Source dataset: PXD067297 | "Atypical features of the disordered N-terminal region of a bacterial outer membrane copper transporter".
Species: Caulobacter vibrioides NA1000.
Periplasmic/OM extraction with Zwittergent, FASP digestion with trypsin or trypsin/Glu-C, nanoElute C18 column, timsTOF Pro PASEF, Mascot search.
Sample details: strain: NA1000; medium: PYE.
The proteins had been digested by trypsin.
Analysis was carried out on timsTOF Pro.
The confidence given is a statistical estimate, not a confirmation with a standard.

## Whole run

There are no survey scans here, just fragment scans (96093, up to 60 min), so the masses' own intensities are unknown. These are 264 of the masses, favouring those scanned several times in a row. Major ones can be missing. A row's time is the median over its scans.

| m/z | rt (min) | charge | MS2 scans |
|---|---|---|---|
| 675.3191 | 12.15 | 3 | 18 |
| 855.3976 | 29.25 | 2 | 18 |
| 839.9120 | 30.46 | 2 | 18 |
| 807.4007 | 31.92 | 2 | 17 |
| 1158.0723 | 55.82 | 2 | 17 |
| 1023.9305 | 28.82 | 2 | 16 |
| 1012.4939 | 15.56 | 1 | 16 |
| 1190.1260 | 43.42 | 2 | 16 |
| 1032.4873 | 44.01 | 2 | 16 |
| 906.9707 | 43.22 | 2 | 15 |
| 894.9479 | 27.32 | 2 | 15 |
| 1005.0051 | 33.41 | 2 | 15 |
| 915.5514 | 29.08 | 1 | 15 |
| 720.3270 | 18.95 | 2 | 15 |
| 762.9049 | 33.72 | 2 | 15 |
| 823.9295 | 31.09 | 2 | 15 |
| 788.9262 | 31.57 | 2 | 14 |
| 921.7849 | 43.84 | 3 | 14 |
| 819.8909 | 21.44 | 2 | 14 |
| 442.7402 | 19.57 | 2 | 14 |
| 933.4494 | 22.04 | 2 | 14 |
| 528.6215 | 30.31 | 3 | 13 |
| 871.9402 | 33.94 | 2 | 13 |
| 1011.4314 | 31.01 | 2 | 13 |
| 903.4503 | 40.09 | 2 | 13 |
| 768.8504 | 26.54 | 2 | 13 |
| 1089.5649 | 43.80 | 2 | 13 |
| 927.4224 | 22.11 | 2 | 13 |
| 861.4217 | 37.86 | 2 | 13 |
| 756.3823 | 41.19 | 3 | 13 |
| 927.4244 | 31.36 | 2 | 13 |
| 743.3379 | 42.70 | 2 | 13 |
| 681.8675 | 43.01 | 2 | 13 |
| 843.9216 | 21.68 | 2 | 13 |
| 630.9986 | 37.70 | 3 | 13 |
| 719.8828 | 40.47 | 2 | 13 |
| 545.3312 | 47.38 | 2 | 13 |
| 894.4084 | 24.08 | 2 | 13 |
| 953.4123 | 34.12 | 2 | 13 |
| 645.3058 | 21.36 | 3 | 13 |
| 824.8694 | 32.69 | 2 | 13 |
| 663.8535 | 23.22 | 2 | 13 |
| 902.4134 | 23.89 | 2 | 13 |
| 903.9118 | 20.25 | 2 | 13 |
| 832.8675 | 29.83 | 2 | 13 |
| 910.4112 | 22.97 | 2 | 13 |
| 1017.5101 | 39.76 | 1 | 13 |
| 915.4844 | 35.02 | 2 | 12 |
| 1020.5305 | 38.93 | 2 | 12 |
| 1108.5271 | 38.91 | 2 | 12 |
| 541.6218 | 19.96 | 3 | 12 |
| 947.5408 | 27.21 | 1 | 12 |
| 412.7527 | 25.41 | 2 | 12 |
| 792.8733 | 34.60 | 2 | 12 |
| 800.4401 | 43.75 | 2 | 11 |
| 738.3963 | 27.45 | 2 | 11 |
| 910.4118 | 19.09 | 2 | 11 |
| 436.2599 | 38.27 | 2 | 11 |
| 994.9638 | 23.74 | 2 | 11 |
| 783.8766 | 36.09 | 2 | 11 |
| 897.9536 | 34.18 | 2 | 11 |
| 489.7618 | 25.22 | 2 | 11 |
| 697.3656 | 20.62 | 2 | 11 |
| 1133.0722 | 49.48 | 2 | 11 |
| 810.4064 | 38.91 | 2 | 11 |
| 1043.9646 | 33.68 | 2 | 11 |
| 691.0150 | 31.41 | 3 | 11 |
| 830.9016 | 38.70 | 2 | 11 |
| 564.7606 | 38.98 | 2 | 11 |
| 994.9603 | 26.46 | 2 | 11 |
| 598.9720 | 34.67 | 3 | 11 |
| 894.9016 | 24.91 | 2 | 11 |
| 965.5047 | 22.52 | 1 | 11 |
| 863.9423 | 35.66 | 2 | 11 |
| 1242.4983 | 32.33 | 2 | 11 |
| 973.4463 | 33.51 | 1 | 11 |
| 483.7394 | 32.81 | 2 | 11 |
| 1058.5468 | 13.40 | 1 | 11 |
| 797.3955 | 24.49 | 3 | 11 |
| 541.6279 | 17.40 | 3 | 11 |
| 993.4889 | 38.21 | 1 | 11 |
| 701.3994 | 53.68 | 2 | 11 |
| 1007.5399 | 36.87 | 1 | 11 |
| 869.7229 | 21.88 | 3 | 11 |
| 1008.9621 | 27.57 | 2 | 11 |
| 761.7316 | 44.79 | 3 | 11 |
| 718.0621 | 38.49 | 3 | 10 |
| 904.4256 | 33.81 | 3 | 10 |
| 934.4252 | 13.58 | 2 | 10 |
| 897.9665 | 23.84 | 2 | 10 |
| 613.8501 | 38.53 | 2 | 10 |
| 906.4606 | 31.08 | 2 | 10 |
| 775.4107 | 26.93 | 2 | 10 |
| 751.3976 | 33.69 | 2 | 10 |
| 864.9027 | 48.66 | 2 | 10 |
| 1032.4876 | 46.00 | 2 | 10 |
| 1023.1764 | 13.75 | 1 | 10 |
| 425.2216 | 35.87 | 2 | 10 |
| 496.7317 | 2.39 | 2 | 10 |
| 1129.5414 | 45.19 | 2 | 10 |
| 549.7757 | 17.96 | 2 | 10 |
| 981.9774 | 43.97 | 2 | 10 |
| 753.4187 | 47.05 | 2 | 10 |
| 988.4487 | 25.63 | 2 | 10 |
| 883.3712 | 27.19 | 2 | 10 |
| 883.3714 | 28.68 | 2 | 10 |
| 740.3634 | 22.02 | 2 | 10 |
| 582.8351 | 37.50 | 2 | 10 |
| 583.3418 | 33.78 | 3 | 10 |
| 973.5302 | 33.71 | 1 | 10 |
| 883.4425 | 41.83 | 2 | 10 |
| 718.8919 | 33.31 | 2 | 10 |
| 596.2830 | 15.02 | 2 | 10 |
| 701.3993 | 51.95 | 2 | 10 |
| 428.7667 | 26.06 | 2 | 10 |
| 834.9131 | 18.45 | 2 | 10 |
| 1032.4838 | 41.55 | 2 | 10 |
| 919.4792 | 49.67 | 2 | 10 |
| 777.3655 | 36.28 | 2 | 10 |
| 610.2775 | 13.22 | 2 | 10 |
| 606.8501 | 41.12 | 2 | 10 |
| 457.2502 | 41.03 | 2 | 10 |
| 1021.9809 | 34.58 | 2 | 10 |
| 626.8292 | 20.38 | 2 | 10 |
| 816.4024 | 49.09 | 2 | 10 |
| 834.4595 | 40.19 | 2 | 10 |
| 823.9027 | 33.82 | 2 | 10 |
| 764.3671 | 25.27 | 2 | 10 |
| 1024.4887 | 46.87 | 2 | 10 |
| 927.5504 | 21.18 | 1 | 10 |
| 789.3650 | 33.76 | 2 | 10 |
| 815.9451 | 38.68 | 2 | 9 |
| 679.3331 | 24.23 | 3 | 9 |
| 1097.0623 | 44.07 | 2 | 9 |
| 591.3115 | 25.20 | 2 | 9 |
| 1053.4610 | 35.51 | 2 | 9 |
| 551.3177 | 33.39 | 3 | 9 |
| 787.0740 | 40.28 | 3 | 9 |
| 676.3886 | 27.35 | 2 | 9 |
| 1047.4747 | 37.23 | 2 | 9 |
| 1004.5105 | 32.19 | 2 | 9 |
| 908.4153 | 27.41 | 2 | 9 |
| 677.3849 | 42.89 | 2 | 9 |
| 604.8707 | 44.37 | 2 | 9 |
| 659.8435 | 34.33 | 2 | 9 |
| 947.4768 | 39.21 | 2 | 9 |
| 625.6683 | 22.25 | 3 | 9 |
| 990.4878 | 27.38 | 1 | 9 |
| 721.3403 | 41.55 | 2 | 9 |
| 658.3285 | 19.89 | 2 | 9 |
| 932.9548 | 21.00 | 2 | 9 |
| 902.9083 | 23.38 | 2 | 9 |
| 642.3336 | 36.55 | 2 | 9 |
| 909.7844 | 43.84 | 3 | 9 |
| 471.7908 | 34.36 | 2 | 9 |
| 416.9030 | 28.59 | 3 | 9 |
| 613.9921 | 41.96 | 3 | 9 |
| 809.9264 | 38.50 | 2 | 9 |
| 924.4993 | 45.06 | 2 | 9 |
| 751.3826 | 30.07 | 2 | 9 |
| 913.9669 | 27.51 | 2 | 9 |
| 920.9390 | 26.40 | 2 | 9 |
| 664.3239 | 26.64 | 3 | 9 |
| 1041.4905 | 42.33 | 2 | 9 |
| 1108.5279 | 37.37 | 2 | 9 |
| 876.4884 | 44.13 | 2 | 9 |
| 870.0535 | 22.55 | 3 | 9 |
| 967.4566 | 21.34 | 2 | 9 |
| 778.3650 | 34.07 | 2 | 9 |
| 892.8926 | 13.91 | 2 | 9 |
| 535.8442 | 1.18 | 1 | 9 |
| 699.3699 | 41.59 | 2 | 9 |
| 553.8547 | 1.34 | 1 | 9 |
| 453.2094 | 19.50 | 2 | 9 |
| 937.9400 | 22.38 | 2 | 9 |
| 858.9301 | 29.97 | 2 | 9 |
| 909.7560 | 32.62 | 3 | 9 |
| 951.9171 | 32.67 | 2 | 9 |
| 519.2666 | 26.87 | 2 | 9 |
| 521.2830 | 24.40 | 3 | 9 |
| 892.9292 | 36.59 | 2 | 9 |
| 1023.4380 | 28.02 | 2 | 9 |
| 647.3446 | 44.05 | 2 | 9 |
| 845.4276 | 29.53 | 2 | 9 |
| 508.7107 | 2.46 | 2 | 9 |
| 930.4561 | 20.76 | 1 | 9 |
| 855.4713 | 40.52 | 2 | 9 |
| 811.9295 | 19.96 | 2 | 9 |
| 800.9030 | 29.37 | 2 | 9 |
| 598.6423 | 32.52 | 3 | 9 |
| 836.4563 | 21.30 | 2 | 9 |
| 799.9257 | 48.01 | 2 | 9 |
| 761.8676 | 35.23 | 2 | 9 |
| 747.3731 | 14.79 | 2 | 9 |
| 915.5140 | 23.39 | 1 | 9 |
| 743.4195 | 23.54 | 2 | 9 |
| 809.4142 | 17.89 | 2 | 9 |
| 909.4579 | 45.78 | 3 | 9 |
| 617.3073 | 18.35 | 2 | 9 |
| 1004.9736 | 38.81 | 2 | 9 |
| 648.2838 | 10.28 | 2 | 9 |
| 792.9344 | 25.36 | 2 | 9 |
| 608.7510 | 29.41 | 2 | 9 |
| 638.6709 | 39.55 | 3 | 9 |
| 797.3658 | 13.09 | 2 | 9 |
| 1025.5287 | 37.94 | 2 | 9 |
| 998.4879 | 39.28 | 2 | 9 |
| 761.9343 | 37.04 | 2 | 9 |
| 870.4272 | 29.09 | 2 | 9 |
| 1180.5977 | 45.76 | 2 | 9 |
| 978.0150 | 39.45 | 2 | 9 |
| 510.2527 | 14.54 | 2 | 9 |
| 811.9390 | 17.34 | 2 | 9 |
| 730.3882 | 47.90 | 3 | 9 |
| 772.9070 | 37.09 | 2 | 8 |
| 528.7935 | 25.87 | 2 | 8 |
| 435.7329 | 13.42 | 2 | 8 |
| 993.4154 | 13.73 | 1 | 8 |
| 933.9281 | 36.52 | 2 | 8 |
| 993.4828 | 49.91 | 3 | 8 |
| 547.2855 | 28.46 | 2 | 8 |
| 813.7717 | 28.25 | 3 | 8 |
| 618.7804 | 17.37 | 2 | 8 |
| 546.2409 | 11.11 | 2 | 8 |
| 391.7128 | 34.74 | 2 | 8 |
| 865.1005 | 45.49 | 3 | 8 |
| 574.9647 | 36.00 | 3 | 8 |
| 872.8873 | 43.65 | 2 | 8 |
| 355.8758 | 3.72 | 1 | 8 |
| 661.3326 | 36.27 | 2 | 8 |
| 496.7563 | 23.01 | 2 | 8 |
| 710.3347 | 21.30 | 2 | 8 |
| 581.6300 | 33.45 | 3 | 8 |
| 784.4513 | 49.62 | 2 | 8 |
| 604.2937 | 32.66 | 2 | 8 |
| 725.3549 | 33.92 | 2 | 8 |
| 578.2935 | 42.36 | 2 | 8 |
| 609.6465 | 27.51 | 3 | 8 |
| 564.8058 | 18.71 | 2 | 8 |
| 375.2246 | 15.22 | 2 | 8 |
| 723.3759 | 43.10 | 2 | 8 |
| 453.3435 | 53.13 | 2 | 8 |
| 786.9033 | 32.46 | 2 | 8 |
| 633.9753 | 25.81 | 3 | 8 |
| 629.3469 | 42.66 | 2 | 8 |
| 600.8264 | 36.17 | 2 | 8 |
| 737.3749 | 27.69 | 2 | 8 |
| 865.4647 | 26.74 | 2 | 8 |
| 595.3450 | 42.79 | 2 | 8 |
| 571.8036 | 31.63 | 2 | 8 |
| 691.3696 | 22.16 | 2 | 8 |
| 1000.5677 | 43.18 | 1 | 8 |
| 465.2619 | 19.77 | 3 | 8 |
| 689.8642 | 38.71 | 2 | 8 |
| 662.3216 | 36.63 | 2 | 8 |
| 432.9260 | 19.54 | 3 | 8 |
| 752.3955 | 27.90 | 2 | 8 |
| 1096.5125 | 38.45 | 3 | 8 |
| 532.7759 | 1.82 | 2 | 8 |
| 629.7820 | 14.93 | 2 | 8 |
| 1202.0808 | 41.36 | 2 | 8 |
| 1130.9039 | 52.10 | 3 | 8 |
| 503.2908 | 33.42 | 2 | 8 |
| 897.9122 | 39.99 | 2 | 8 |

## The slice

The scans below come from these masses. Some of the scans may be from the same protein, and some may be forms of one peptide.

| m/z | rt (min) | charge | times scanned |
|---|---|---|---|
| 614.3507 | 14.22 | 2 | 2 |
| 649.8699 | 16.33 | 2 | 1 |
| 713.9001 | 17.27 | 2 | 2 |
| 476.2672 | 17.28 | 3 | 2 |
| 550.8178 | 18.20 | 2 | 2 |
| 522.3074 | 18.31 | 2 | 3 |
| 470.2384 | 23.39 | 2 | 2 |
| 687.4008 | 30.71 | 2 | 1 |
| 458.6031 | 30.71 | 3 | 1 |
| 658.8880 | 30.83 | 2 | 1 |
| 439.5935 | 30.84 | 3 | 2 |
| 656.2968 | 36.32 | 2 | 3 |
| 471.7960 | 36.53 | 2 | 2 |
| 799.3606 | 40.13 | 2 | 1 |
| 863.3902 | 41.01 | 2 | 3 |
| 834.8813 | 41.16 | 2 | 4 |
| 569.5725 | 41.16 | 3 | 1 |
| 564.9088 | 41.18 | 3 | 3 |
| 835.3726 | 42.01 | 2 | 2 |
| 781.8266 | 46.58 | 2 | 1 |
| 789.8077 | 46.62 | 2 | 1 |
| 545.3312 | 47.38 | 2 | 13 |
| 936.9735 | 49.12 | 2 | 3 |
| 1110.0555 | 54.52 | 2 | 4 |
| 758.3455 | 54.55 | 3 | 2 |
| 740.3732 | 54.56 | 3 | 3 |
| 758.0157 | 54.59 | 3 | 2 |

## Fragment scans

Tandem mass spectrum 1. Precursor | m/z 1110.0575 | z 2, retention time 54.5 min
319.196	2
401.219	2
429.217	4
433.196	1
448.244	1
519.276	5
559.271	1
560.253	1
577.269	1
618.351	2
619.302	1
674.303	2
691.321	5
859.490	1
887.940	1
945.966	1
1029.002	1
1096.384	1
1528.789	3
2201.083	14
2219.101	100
Marked peaks: y3+ +TAK (319.20), y4+ +E (448.24), y5+ +A (519.28), y6+ +V (618.35), y8+ +QL (859.49), y14+ (1528.79), b5+ (577.27), b6+ +N (691.32), b4-NH3+ (429.22), b5-H2O+ (559.27), b5-NH3+ (560.25), b6-NH3+ (674.30), precursor+ (2219.10)
Hits: {"QAFVMNPDQTVEQLVAETAK": "90%"}

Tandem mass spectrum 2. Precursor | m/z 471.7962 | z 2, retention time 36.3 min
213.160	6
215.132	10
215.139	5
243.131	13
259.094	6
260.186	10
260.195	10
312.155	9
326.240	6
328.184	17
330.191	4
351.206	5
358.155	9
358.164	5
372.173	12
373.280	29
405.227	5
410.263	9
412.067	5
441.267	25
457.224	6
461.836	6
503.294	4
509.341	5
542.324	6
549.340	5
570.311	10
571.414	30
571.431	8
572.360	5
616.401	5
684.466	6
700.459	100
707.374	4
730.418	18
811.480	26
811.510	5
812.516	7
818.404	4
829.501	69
Marked peaks: y2+ +LK (260.20), y3+ +L (373.28), y5+ +VV (571.41), y6+ +E (700.46), y7+ +E (829.50), b2+ +LE (243.13), b3+ +E (372.17), b5+ +VV (570.31), y7-H2O+ (811.48), a2+ (215.14), int VL (213.16), int EE (259.09), int VLL (326.24), int EVV (328.18), int EVVL (441.27), int EEVV (457.22)
Hits: {"LEEVVLLK": "98%"}

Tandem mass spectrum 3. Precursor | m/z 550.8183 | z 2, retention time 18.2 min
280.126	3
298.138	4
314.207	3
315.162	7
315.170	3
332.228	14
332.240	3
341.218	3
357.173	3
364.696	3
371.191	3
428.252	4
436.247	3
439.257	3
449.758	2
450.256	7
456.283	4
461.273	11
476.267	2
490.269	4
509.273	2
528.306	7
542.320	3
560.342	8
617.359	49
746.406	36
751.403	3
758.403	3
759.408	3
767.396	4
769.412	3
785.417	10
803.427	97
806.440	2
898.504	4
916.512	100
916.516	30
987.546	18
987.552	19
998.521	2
Marked peaks: y2+ +K(cam)K (332.23), y3+ +E (461.27), y4+ +V (560.34), y5+ +G (617.36), y6+ +E (746.41), y7+ +G (803.43), y8+ +L (916.51), y9+ +A (987.55), b8+ (769.41), y7-H2O+ (785.42), y8-H2O+ (898.50), y8-H2O++ (449.76), b8-H2O+ (751.40), int ALGE (371.19)
Hits: {"LALGEGVEK(cam)K": "70%", "LALGEGVEKK(cam)": "5%"}
Too few site-determining ions to place the modification firmly.

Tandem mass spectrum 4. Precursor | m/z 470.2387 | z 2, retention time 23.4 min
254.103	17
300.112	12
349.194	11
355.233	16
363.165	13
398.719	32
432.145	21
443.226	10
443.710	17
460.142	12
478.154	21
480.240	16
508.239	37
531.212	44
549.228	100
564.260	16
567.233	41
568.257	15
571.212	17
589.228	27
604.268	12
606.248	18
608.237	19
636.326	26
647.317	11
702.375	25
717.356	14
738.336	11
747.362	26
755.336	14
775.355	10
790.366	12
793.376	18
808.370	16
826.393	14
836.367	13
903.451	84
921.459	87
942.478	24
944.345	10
Marked peaks: y8+ (826.39), b4+ (355.23), b5+ +E(al) (508.24), b8+ +GVE (793.38), y5-H2O+ (567.23), y7-NH3+ (738.34), y8-H2O+ (808.37), b8-H2O+ (775.36), a5+ (480.24)
Hits: {"LALGEGVEK and an aluminium ion in place of three protons (+23.958 Da), position not fixed by the fragments": "90%"}

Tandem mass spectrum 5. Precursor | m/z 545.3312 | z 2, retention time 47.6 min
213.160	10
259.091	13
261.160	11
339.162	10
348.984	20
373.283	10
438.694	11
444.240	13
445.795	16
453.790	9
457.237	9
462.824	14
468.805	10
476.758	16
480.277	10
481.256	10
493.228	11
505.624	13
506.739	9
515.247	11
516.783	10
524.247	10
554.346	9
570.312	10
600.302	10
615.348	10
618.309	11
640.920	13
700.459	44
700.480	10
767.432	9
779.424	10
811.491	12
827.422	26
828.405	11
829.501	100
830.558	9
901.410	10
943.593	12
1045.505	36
Compared with scan 2, this peptide measures about 147.07 Da heavier. The peaks in common include that scan's y3+, y6+ and y7+.
Marked peaks: y3+ +LLK (373.28), y6+ +EVV (700.46), y7+ +E (829.50), b2+ +FL (261.16), b5+ +EEV (618.31), y7-H2O+ (811.49), b5-H2O+ (600.30)
Hits: {"FLEEVVLLK": "99%"}

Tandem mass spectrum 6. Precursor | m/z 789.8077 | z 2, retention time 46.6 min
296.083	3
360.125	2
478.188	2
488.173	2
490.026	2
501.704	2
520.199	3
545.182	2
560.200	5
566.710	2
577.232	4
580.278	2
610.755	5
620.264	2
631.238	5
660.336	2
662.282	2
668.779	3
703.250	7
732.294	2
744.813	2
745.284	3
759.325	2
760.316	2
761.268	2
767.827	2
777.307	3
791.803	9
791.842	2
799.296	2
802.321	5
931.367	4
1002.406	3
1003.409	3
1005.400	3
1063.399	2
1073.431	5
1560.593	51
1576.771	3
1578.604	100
Marked peaks: none made
Hits: no reliable match

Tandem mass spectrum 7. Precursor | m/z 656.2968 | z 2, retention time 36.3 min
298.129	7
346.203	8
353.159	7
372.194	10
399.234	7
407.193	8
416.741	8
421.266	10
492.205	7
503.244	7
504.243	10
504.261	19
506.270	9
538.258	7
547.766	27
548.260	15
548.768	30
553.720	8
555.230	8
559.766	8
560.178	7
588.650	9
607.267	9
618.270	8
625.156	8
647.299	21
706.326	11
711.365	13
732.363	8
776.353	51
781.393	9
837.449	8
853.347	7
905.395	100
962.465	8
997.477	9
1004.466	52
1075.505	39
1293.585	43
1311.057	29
Marked peaks: y4+ (407.19), y6+ +AE (607.27), b3+ +KQD (372.19), b6++ +DFA (353.16), b7+ +A (776.35), b8+ +E (905.40), b9+ +V (1004.47), b10+ +A (1075.51), b10++ (538.26), precursor-H2O++ (647.30)
Hits: {"KQDDFAAEVASM": "98%"}

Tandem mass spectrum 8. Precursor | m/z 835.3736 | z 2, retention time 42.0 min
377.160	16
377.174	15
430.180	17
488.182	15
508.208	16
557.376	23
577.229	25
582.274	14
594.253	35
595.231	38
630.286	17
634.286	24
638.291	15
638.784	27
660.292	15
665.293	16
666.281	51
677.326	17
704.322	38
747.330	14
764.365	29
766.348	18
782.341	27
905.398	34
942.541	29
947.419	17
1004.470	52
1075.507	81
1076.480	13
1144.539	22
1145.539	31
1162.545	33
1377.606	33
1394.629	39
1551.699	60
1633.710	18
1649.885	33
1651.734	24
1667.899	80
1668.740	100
Relative to scan 7, the neutral mass is about 358.15 Da heavier. Recurring here: scan 7's b8+, b9+ and b10+.
Marked peaks: y4+ (377.16), y5+ +M (508.21), y6+ +S (595.23), y7+ +A (666.28), b5+ (634.29), b8+ +AAE (905.40), b9+ +V (1004.47), b10+ +A (1075.51), b11+ +S (1162.55), b13+ +MT (1394.63), y6-H2O+ (577.23), y8-H2O+ (747.33), y10-H2O+ (947.42), b11-H2O+ (1144.54), b12-H2O++ (638.29), b12-NH3++ (638.78), b13-NH3+ (1377.61), b15-NH3++ (782.34), b11-H2O+ M+1 (1145.54)
Hits: {"KQDDFAAEVASMTGQ(deam)A": "75%", "KQDDFAAEVASMTGQA as its M+1 isotope": "10%"}
The 1 Da shift has two readings: isotope or deamidation.

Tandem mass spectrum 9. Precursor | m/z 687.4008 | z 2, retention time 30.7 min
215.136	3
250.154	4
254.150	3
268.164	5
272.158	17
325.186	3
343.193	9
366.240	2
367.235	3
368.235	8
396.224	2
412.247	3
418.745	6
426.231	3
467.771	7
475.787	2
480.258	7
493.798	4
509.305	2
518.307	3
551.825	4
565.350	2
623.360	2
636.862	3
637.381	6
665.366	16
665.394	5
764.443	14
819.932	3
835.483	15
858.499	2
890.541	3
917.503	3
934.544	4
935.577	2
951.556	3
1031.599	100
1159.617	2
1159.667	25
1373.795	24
Marked peaks: y4+ (480.26), y5+ +K(cam) (665.37), y6+ +V (764.44), y7+ +A (835.48), y8+ +V (934.54), y8++ (467.77), y9+ +P (1031.60), y10++ +A (551.83), y11+ +G (1159.67), b2+ +TL (215.14), b3+ +G (272.16), b4+ +A (343.19), b10+ (951.56), y8-NH3+ (917.50), b3-H2O+ (254.15), b4-H2O+ (325.19), precursor+ (1373.80), int APV (268.16), int PVAV (367.24)
Hits: {"TLGAPVAVK(cam)GFTR": "90%"}

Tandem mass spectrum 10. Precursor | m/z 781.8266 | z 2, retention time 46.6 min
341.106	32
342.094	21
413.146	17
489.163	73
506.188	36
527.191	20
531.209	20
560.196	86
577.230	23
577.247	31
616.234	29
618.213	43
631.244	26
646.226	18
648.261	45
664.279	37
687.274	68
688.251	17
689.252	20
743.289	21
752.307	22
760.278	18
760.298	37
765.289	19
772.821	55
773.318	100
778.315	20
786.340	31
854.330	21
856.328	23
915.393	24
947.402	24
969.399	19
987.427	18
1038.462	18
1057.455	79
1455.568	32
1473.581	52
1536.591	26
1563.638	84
Marked peaks: none made
Hits: unassigned

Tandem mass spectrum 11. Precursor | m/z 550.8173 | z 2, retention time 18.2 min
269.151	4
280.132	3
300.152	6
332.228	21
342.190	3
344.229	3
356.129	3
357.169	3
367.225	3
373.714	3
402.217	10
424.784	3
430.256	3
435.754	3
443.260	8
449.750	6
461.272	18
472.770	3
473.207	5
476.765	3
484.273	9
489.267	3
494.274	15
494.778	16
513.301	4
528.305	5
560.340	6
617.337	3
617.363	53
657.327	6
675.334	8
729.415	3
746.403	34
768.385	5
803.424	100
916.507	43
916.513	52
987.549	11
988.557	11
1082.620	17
Marked peaks: y2+ +K(cam)K (332.23), y3+ +E (461.27), y4+ +V (560.34), y5+ +G (617.36), y6+ +E (746.40), y7+ +G (803.42), y7++ (402.22), y8+ +L (916.51), y9+ +A (987.55), y9++ (494.27), b5+ (484.27), y3-H2O+ (443.26), y8-H2O++ (449.75), int LGE (300.15), y9++ M+1 (494.78), y9+ M+1 (988.56)
Hits: {"LALGEGVEK(cam)K": "70%", "LALGEGVEKK(cam)": "5%"}
Too few site-determining ions to place the modification firmly.

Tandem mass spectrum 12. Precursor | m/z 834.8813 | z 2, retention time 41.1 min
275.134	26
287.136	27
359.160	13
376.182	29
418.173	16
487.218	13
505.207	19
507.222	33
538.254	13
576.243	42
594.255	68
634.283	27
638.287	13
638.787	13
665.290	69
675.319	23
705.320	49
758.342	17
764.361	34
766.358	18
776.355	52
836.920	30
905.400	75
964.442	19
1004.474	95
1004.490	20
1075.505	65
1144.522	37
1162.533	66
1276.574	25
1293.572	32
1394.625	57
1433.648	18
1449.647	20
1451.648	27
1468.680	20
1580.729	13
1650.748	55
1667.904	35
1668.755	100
Against scan 7, the neutral mass is about 357.17 Da heavier. Shared peaks include scan 7's b7+, b8+, b9+, b10+ and b10++. Moved by the same mass: that scan's y4+ to 764.36 (y8+ here), y6+ to 964.44 (y10+ here).
Marked peaks: y3+ +GQA (275.13), y4+ +T (376.18), y5+ +M (507.22), y6+ +S (594.26), y7+ +A (665.29), y8+ +V (764.36), y10+ +AE (964.44), b4+ (487.22), b5+ +F (634.28), b6+ +A (705.32), b7+ +A (776.36), b8+ +E (905.40), b9+ +V (1004.47), b10+ +A (1075.51), b10++ (538.25), b11+ +S (1162.53), b12+ +M (1293.57), b13+ +T (1394.63), b14+ +G (1451.65), y4-NH3+ (359.16), y6-H2O+ (576.24), b7-H2O+ (758.34), b11-H2O+ (1144.52), b12-H2O++ (638.29), b12-NH3++ (638.79), b14-H2O+ (1433.65), precursor+ (1668.76), int TGQ (287.14), int MTGQ (418.17)
Hits: {"KQDDFAAEVASMTGQA": "99%"}

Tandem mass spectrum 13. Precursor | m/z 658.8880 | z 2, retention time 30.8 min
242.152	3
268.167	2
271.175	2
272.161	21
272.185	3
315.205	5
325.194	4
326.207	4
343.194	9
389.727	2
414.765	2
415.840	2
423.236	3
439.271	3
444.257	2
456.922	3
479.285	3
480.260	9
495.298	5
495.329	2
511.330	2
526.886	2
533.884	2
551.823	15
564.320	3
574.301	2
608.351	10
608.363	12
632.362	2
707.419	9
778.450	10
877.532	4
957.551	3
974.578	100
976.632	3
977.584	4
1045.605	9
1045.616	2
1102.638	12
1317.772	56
Compared with scan 9, the neutral mass is about 57.03 Da lighter. The peaks in common include that scan's b3+, b4+ and y4+. Moved by the same mass: that scan's y5+ to 608.35, y6+ to 707.42, y7+ to 778.45, y8+ to 877.53, y9+ to 974.58.
Marked peaks: y3+ +FTR (423.24), y4+ +G (480.26), y5+ +K (608.35), y6+ +V (707.42), y7+ +A (778.45), y7++ (389.73), y8+ +V (877.53), y8++ (439.27), y9+ +P (974.58), y10+ +A (1045.62), y11+ +G (1102.64), y11++ (551.82), y12++ +L (608.36), b3+ +TLG (272.16), b4+ +A (343.19), y9-NH3+ (957.55), y9-NH3++ (479.29), a4+ (315.21), int LGA (242.15), int APV (268.17), int PVAVK (495.33)
Hits: {"TLGAPVAVKGFTR": "99%"}

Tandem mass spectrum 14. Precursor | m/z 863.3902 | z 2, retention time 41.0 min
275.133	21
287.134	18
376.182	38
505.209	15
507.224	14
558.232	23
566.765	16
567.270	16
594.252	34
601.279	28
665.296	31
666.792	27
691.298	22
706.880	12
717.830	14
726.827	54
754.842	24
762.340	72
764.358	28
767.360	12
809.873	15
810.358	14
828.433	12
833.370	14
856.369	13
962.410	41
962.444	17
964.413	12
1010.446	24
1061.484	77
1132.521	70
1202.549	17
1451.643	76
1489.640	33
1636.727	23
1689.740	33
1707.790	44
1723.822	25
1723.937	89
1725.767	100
Against scan 12, the neutral mass is about 57.02 Da heavier. Shared peaks include scan 12's y3+, y4+, y5+, y6+, y7+ and y8+. Moved by the same mass: scan 12's b5+ to 691.30, b6+ to 762.34, b7+ to 833.37, b8+ to 962.41, b9+ to 1061.48.
Marked peaks: y3+ +GQA (275.13), y4+ +T (376.18), y5+ +M (507.22), y6+ +S (594.25), y7+ +A (665.30), y8+ +V (764.36), b5+ (691.30), b6+ +A (762.34), b7+ +A (833.37), b8+ +E (962.41), b9+ +V (1061.48), b10+ +A (1132.52), b10++ (566.77), b13+ +SMT (1451.64), b14++ +G (754.84), b15+ +Q (1636.73), b11-NH3+ (1202.55), b11-H2O++ (601.28), b12-H2O++ (666.79), b15-H2O++ (809.87), b15-NH3++ (810.36), precursor+ (1725.77), int TGQ (287.13), b10++ M+1 (567.27)
Hits: {"K(cam)QDDFAAEVASMTGQA": "60%", "(cam)-KQDDFAAEVASMTGQA": "5%"}
Too few site-determining ions to place the modification firmly.

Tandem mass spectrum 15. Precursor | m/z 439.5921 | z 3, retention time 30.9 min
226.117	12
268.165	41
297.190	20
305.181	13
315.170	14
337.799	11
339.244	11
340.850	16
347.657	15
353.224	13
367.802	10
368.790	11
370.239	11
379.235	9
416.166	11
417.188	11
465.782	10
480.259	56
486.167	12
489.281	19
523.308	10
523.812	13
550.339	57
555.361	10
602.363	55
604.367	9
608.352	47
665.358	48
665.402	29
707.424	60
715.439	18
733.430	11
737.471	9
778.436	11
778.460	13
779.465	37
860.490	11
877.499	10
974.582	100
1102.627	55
The same neutral mass as scan 13, in a different charge state and at about the same time. Recurring here: that scan's y4+, y5+, y6+, y7+, y9+ and y11+.
Marked peaks: y4+ (480.26), y5+ +K (608.35), y6+ +V (707.42), y7+ +A (778.46), y9+ +PV (974.58), y10++ +A (523.31), y11+ +G (1102.63), int APV (268.17), y10++ M+1 (523.81)
Hits: {"TLGAPVAVKGFTR": "99%"}

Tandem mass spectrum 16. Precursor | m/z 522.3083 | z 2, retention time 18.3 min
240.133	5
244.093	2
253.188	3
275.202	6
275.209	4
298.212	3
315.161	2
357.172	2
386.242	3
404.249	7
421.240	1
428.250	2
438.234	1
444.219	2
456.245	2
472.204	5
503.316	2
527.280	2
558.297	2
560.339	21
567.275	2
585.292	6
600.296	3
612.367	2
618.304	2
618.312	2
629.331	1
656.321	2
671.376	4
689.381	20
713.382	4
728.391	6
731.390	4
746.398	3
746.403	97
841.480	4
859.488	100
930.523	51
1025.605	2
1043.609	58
Marked peaks: y2+ +KK (275.21), y3+ +E (404.25), y4+ +V (503.32), y5+ +G (560.34), y6+ +E (689.38), y7+ +G (746.40), y8+ +L (859.49), y9+ +A (930.52), b3+ +LAL (298.21), y3-H2O+ (386.24), y6-H2O+ (671.38), y7-H2O+ (728.39), y8-H2O+ (841.48), y8-H2O++ (421.24), precursor+ (1043.61), int GEG (244.09)
Hits: {"LALGEGVEKK": "99%"}

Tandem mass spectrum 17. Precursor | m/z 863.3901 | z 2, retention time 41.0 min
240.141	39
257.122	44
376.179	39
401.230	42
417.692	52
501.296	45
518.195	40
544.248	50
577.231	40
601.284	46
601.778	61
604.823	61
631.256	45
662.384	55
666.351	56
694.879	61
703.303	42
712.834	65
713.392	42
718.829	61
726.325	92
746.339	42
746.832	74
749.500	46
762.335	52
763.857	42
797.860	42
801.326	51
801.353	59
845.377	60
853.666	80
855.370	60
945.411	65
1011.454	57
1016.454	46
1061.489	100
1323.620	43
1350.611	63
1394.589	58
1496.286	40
Marked peaks: y4+ (376.18), b6+ (762.34), b9+ +AEV (1061.49), b12+ +ASM (1350.61), b13++ +T (726.33), y3-H2O+ (257.12), y6-NH3+ (577.23), y8-H2O+ (746.34), y14-H2O+ (1394.59), b8-NH3+ (945.41), b11-H2O++ (601.28), b11-NH3++ (601.78)
Hits: {"K(cam)QDDFAAEVASMTGQA": "25%", "(cam)-KQDDFAAEVASMTGQA": "10%"}
Too few site-determining ions to place the modification firmly.

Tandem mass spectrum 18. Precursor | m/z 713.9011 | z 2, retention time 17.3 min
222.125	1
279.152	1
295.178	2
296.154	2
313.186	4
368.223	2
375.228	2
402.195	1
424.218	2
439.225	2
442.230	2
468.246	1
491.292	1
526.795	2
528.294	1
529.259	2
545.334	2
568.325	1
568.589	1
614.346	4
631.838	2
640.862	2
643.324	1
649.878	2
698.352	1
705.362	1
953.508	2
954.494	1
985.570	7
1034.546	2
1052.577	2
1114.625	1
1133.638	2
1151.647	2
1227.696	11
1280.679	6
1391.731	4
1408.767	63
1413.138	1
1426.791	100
Marked peaks: y3+ +VEK (375.23), y5+ +AV (545.33), y10+ (985.57), y11+ +E (1114.63), y12+ +L (1227.70), y12++ (614.35), y13++ +A (649.88), b3+ +QAL (313.19), b4+ +E (442.23), b5+ +S (529.26), b10+ (953.51), b11+ +V (1052.58), b11++ (526.80), b12+ +V (1151.65), b13+ +E (1280.68), y5-NH3+ (528.29), y13-H2O++ (640.86), b3-H2O+ (295.18), b4-H2O+ (424.22), b10-H2O++ (468.25), b11-H2O+ (1034.55), b12-H2O+ (1133.64), b13-H2O++ (631.84), precursor+ (1426.79)
Hits: {"QALESGKPAAVVEK": "99%"}

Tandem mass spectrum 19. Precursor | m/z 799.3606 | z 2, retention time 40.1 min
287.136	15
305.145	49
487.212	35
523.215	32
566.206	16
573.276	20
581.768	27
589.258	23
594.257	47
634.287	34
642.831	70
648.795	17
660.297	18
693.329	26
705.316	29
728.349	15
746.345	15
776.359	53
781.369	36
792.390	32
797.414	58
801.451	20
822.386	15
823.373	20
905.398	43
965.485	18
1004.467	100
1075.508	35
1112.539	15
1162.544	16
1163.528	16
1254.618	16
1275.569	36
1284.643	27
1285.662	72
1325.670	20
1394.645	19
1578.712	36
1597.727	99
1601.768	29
Against scan 12, this peptide measures about 71.04 Da lighter. Recurring here: that scan's b5+, b6+, b7+, b8+, b9+, b10+, b11+ and b13+. Shifted by that mass: scan 12's y4+ to 305.15 (y3+ here), y6+ to 523.22 (y5+ here), y7+ to 594.26 (y6+ here), y8+ to 693.33 (y7+ here).
Marked peaks: y3+ +TGQ (305.15), y5+ +SM (523.22), y6+ +A (594.26), y7+ +V (693.33), b4+ (487.21), b5+ +F (634.29), b6+ +A (705.32), b7+ +A (776.36), b8+ +E (905.40), b9+ +V (1004.47), b10+ +A (1075.51), b11+ +S (1162.54), b11++ (581.77), b13+ +MT (1394.65), y3-H2O+ (287.14), b12-H2O+ (1275.57), precursor+ (1597.73)
Hits: {"KQDDFAAEVASMTGQ": "99%"}

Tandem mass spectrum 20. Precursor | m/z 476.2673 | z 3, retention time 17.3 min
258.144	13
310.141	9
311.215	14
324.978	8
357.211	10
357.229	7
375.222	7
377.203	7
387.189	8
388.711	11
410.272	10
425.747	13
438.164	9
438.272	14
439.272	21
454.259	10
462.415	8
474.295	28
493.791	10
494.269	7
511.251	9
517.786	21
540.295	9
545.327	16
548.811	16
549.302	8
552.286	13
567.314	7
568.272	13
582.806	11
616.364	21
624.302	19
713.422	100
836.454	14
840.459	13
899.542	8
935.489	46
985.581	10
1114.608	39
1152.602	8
Same neutral mass as scan 18, in a different charge state and at about the same time. Shared peaks include that scan's y3+, y5+ and y11+.
Marked peaks: y3+ +VEK (375.22), y4+ +V (474.30), y5+ +A (545.33), y6+ +A (616.36), y7+ +P (713.42), y7++ (357.21), y11+ (1114.61), y2-H2O+ (258.14), b5-H2O+ (511.25), b6-H2O+ (568.27), b10-H2O+ (935.49), b11-H2O++ (517.79), b12-H2O++ (567.31), int LESG (387.19), int PAAVV (438.27)
Hits: {"QALESGKPAAVVEK": "99%"}

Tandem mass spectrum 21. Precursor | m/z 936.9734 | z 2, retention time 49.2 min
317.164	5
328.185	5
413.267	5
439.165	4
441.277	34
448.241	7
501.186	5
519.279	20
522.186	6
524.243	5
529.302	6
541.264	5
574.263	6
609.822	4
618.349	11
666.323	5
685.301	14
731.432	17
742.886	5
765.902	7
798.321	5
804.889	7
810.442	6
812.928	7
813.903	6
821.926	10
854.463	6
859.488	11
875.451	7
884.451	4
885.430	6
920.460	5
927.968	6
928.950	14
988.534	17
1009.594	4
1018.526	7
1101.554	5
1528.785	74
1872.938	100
Against scan 1, the neutral mass is about 346.17 Da lighter. Shared peaks include scan 1's y4+, y5+, y6+, y8+ and y14+.
Marked peaks: y4+ (448.24), y5+ +A (519.28), y6+ +V (618.35), y7+ +L (731.43), y8+ +Q (859.49), y9+ +E (988.53), y14+ (1528.79), y15++ +N (821.93), b6+ (685.30), a3+ (317.16), precursor-H2O++ (927.97), precursor+ (1872.94), int PDQTV (541.26)
Hits: {"VMNPDQTVEQLVAETAK": "99%"}

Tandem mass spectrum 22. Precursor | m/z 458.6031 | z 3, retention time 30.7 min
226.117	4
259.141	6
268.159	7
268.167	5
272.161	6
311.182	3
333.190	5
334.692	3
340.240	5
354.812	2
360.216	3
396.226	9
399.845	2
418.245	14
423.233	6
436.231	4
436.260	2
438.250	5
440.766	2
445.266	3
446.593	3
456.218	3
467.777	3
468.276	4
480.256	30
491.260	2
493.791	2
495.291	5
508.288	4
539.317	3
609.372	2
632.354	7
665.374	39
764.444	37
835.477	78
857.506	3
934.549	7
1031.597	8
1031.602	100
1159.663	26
The same neutral mass as scan 9, in a different charge state and at about the same time. The peaks in common include scan 9's y4+, y5+, y6+, y7+, y8+, y8++, y9+ and y11+.
Marked peaks: y3+ +FTR (423.23), y4+ +G (480.26), y5+ +K(cam) (665.37), y5++ (333.19), y6+ +V (764.44), y7+ +A (835.48), y7++ (418.25), y8+ +V (934.55), y8++ (467.78), y9+ +P (1031.60), y11+ +GA (1159.66), b3+ +TLG (272.16), b6+ +APV (539.32), y2-NH3+ (259.14), int GAP (226.12), int APV (268.17), int K(cam)GFT (491.26), int PVAVK(cam)G (609.37)
Hits: {"TLGAPVAVK(cam)GFTR": "90%"}

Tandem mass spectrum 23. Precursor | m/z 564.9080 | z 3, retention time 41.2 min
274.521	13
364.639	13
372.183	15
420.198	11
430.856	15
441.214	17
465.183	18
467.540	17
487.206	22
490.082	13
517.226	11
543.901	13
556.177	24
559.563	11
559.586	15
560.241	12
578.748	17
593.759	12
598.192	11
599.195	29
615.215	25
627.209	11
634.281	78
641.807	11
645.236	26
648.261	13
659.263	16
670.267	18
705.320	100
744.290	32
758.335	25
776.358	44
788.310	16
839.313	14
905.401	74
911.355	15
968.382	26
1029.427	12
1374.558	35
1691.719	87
Relative to scan 12, the neutral mass is about 23.95 Da heavier. The peaks in common include scan 12's b4+, b5+, b6+ and b7+.
Marked peaks: b3+ +KQD (372.18), b4+ +D (487.21), b5+ +F (634.28), b6+ +A (705.32), b7+ +A (776.36), b8++ +E(al) (465.18), b11++ +VAS (593.76), b12++ +M (659.26), y7-NH3+ (648.26), b7-H2O+ (758.34), b8-H2O+ (911.36)
Hits: {"KQDDFAAEVASMTGQA with an aluminium ion in place of three protons (+23.958 Da) (unlocalised)": "90%"}

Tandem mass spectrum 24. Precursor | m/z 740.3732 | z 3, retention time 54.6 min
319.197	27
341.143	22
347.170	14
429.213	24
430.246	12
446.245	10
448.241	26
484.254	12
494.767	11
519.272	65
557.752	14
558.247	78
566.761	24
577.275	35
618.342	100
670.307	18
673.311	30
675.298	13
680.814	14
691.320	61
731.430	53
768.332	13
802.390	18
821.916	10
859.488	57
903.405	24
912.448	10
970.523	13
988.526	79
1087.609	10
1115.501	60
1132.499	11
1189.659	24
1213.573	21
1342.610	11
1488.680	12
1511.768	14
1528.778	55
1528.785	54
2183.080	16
Same neutral mass as scan 1, in a different charge state and at about the same time. Shared peaks include that scan's b5+, b6+, y3+, y4+, y5+, y6+, y8+ and y14+.
Marked peaks: y3+ +TAK (319.20), y4+ +E (448.24), y5+ +A (519.27), y6+ +V (618.34), y7+ +L (731.43), y8+ +Q (859.49), y8++ (430.25), y9+ +E (988.53), y9++ (494.77), y10+ +V (1087.61), y14+ (1528.79), y15++ +N (821.92), b3+ +QAF (347.17), b4+ +V (446.25), b5+ +M (577.28), b6+ +N (691.32), b8+ +PD (903.41), b10+ +QT (1132.50), b13+ +VEQ (1488.68), y9-H2O+ (970.52), y14-NH3+ (1511.77), b4-NH3+ (429.21), b6-H2O+ (673.31), b10-NH3+ (1115.50), b11-H2O+ (1213.57), b12-H2O+ (1342.61), int PDQ (341.14), int PDQTVE (670.31)
Hits: {"QAFVMNPDQTVEQLVAETAK": "99%"}

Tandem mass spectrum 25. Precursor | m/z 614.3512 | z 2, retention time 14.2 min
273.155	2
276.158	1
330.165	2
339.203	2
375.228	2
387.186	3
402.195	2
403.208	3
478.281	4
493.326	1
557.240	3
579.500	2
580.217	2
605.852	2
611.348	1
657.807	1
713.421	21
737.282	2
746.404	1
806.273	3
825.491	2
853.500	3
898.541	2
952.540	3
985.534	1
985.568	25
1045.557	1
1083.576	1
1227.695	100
Against scan 18, this peptide measures about 199.10 Da lighter. Recurring here: scan 18's y3+ and y10+. Moved by the same mass: scan 18's b5+ to 330.17 (b3+ here), b12+ to 952.54 (b10+ here).
Marked peaks: y2+ +EK (276.16), y3+ +V (375.23), y7+ (713.42), y9+ +GK (898.54), y10+ +S (985.57), b3+ +LES (330.17), b4+ +G (387.19), b10+ (952.54), precursor+ (1227.70), int SGK (273.16), int PAAV (339.20)
Hits: {"LESGKPAAVVEK": "99%"}

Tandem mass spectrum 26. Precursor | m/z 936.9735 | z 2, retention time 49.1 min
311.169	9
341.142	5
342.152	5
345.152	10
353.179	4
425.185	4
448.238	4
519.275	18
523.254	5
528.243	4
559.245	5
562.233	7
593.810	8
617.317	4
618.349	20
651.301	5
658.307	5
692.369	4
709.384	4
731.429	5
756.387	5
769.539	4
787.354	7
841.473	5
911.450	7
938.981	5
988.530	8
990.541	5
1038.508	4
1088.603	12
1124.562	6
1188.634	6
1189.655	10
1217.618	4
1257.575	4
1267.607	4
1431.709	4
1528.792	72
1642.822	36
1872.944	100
The same precursor as scan 21 and at about the same time. The peaks in common include scan 21's y4+, y5+, y6+, y7+, y9+ and y14+.
Marked peaks: y4+ (448.24), y5+ +A (519.28), y6+ +V (618.35), y7+ +L (731.43), y9+ +EQ (988.53), y11+ +TV (1188.63), y13+ +DQ (1431.71), y14+ +P (1528.79), y15+ +N (1642.82), y8-H2O+ (841.47), y14-NH3++ (756.39), b4-NH3+ (425.19), int PDQ (341.14)
Hits: {"VMNPDQTVEQLVAETAK": "99%"}

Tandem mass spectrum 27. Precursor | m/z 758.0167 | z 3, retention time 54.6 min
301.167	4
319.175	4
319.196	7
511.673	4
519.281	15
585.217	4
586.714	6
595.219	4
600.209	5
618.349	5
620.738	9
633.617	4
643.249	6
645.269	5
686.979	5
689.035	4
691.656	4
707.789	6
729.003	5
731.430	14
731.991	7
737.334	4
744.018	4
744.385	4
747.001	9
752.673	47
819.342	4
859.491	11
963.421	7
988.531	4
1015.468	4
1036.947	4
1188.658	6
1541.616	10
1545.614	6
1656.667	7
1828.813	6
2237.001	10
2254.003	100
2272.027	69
Marked peaks: y3+ +TAK (319.20), y5+ +AE (519.28), y6+ +V (618.35), y7+ +L (731.43), y8+ +Q (859.49), y9+ +E (988.53), y11+ +TV (1188.66), y17++ (963.42), y18++ +F (1036.95), b13+ (1541.62), y6-NH3++ (301.17), a3+ (319.18), precursor+ (2272.03)
Hits: {"QAFVMNPDQTVEQLVAETAK, carrying an iron(III) ion in place of three protons (+52.911 Da) at an undetermined site": "40%"}

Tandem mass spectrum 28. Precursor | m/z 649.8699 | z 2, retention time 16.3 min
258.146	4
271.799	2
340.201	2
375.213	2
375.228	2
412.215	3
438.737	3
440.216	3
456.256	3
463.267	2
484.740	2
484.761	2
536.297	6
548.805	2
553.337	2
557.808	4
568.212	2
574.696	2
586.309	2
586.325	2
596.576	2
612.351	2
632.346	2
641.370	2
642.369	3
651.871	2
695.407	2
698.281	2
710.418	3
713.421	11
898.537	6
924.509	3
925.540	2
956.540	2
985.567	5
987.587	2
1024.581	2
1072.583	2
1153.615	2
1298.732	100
Compared with scan 25, this peptide measures about 71.04 Da heavier. Recurring here: that scan's y3+, y7+, y9+ and y10+.
Marked peaks: y3+ +VEK (375.23), y7+ (713.42), y9+ +GK (898.54), y10+ +S (985.57), y11++ +E (557.81), b6+ (586.33), b10+ (924.51), y2-H2O+ (258.15), y7-H2O+ (695.41), y11-H2O++ (548.81), b5-H2O+ (440.22), precursor+ (1298.73)
Hits: {"ALESGKPAAVVEK": "90%"}

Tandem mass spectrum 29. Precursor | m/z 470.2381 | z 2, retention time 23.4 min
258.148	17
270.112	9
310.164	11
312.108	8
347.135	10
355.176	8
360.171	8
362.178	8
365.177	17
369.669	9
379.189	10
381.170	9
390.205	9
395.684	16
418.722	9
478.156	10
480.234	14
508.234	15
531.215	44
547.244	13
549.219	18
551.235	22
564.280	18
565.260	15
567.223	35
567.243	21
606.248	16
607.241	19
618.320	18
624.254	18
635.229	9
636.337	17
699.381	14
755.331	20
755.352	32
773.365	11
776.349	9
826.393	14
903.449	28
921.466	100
Marked peaks: none made
Hits: none found

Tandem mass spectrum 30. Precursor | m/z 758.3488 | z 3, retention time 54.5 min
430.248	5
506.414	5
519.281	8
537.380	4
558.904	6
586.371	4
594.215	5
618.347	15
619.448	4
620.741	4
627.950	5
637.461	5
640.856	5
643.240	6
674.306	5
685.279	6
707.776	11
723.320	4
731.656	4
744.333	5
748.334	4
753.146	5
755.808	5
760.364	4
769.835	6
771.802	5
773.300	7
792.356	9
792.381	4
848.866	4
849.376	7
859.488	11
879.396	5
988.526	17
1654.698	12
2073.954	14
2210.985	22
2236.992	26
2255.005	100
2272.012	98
Marked peaks: y5+ (519.28), y6+ +V (618.35), y8+ +QL (859.49), y8++ (430.25), y9+ +E (988.53), y18+ (2073.95)
Hits: {"QAFVM(ox)NPDQTVEQLVAETAK with a calcium ion in place of two protons (+37.947 Da) (unlocalised)": "40%"}

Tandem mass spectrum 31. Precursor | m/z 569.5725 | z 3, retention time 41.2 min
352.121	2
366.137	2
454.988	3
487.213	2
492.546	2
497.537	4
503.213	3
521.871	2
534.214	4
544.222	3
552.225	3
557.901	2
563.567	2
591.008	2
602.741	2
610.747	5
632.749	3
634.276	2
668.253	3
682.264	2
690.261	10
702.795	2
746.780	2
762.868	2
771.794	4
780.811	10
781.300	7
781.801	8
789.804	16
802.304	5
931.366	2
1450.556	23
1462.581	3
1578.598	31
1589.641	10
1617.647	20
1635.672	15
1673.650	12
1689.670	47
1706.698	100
Marked peaks: y9+ (931.37), y14+ (1450.56), y15+ +Q (1578.60), b4+ (487.21), b5+ +F (634.28), b15+ (1617.65), a15+ (1589.64), precursor-H2O+++ (563.57), precursor+ (1706.70)
Hits: {"KQDDFAAEVASMTGQA, carrying a calcium ion in place of two protons (+37.947 Da) at an undetermined site": "40%"}

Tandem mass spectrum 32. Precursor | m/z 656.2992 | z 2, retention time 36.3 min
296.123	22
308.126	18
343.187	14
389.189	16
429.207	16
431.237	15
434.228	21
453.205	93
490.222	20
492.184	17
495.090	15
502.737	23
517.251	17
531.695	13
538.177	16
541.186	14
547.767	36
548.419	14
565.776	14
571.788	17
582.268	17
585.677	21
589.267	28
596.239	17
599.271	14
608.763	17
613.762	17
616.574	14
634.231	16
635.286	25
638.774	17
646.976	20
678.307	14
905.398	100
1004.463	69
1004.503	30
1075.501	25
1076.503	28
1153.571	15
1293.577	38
Marked peaks: y3+ +ASM (308.13), y7+ (678.31), b8+ (905.40), b8++ (453.21), b9+ +V (1004.46), b9++ (502.74), b10+ +A (1075.50), y4-H2O+ (389.19), y6-H2O+ (589.27), b10+ M+1 (1076.50)
Hits: {"KQDDFAAEVASM": "40%"}

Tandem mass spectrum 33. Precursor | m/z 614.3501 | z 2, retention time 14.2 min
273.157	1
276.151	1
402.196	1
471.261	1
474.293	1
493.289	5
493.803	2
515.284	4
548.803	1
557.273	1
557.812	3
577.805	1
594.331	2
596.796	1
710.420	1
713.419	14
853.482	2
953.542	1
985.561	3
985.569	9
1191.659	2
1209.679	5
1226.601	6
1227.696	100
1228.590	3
Compared with scan 28, the neutral mass is about 71.04 Da lighter. Recurring here: scan 28's y7+, y10+ and y11++. Moved by the same mass: that scan's b6+ to 515.28 (b5+ here), b10+ to 853.48 (b9+ here).
Marked peaks: y4+ (474.29), y7+ +PAA (713.42), y10+ +SGK (985.57), y10++ (493.29), y11++ +E (557.81), b5+ (515.28), b9+ (853.48), y11-H2O++ (548.80), b6-H2O+ (594.33), precursor+ (1227.70), int SGK (273.16), int ESGK (402.20)
Hits: {"LESGKPAAVVEK": "99%"}

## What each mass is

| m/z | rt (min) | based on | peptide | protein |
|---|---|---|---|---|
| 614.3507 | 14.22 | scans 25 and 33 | LESGKPAAVVEK | tsf |
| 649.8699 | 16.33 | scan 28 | ALESGKPAAVVEK | tsf |
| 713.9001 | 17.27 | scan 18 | QALESGKPAAVVEK | tsf |
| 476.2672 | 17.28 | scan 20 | QALESGKPAAVVEK | tsf |
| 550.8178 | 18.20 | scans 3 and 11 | LALGEGVEK(cam)K (uncertain) | tsf, if the peptide is right |
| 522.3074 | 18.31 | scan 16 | LALGEGVEKK | tsf |
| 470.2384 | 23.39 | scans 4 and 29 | LALGEGVEK + an aluminium ion in place of three protons (+23.958 Da) (site open) | tsf |
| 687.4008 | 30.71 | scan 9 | TLGAPVAVK(cam)GFTR | tsf |
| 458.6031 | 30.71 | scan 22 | TLGAPVAVK(cam)GFTR | tsf |
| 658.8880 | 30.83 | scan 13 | TLGAPVAVKGFTR | tsf |
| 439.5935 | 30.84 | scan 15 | TLGAPVAVKGFTR | tsf |
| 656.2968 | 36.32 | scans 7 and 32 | KQDDFAAEVASM | tsf |
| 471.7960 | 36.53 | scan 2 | LEEVVLLK | tsf |
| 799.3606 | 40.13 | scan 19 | KQDDFAAEVASMTGQ | tsf |
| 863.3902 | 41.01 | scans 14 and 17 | K(cam)QDDFAAEVASMTGQA (uncertain) | tsf, if the peptide is right |
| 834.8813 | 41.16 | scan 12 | KQDDFAAEVASMTGQA | tsf |
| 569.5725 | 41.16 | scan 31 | KQDDFAAEVASMTGQA with a calcium ion in place of two protons (+37.947 Da) (unlocalised) (only a guess) | tsf, if the peptide is right |
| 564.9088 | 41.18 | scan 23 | KQDDFAAEVASMTGQA and an aluminium ion in place of three protons (+23.958 Da), position not fixed by the fragments | tsf |
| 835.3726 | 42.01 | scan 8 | KQDDFAAEVASMTGQ(deam)A (uncertain) | tsf |
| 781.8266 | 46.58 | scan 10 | unknown | - |
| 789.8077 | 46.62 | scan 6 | unknown | - |
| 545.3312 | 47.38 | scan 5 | FLEEVVLLK | tsf |
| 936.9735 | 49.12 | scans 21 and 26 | VMNPDQTVEQLVAETAK | tsf |
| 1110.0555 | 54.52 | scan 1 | QAFVMNPDQTVEQLVAETAK | tsf |
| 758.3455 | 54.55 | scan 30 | QAFVM(ox)NPDQTVEQLVAETAK and a calcium ion in place of two protons (+37.947 Da), position not fixed by the fragments (only a guess) | tsf, if the peptide is right |
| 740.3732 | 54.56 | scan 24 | QAFVMNPDQTVEQLVAETAK | tsf |
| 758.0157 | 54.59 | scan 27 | QAFVMNPDQTVEQLVAETAK with an iron(III) ion in place of three protons (+52.911 Da) (unlocalised) (only a guess) | tsf, if the peptide is right |

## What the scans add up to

- Scans 1, 2, 4, 5, 7, 8, 9, 12, 13, 15, 16, 18, 19, 20, 21, 22, 23, 24, 25, 26, 28 and 33: 13 peptides of Elongation factor Ts (tsf, B8GWS2). These scans cover residues 224-237 and 246-312 of its 312 residues. Scans 3, 11, 14, 17, 27, 30, 31 and 32 may belong here too.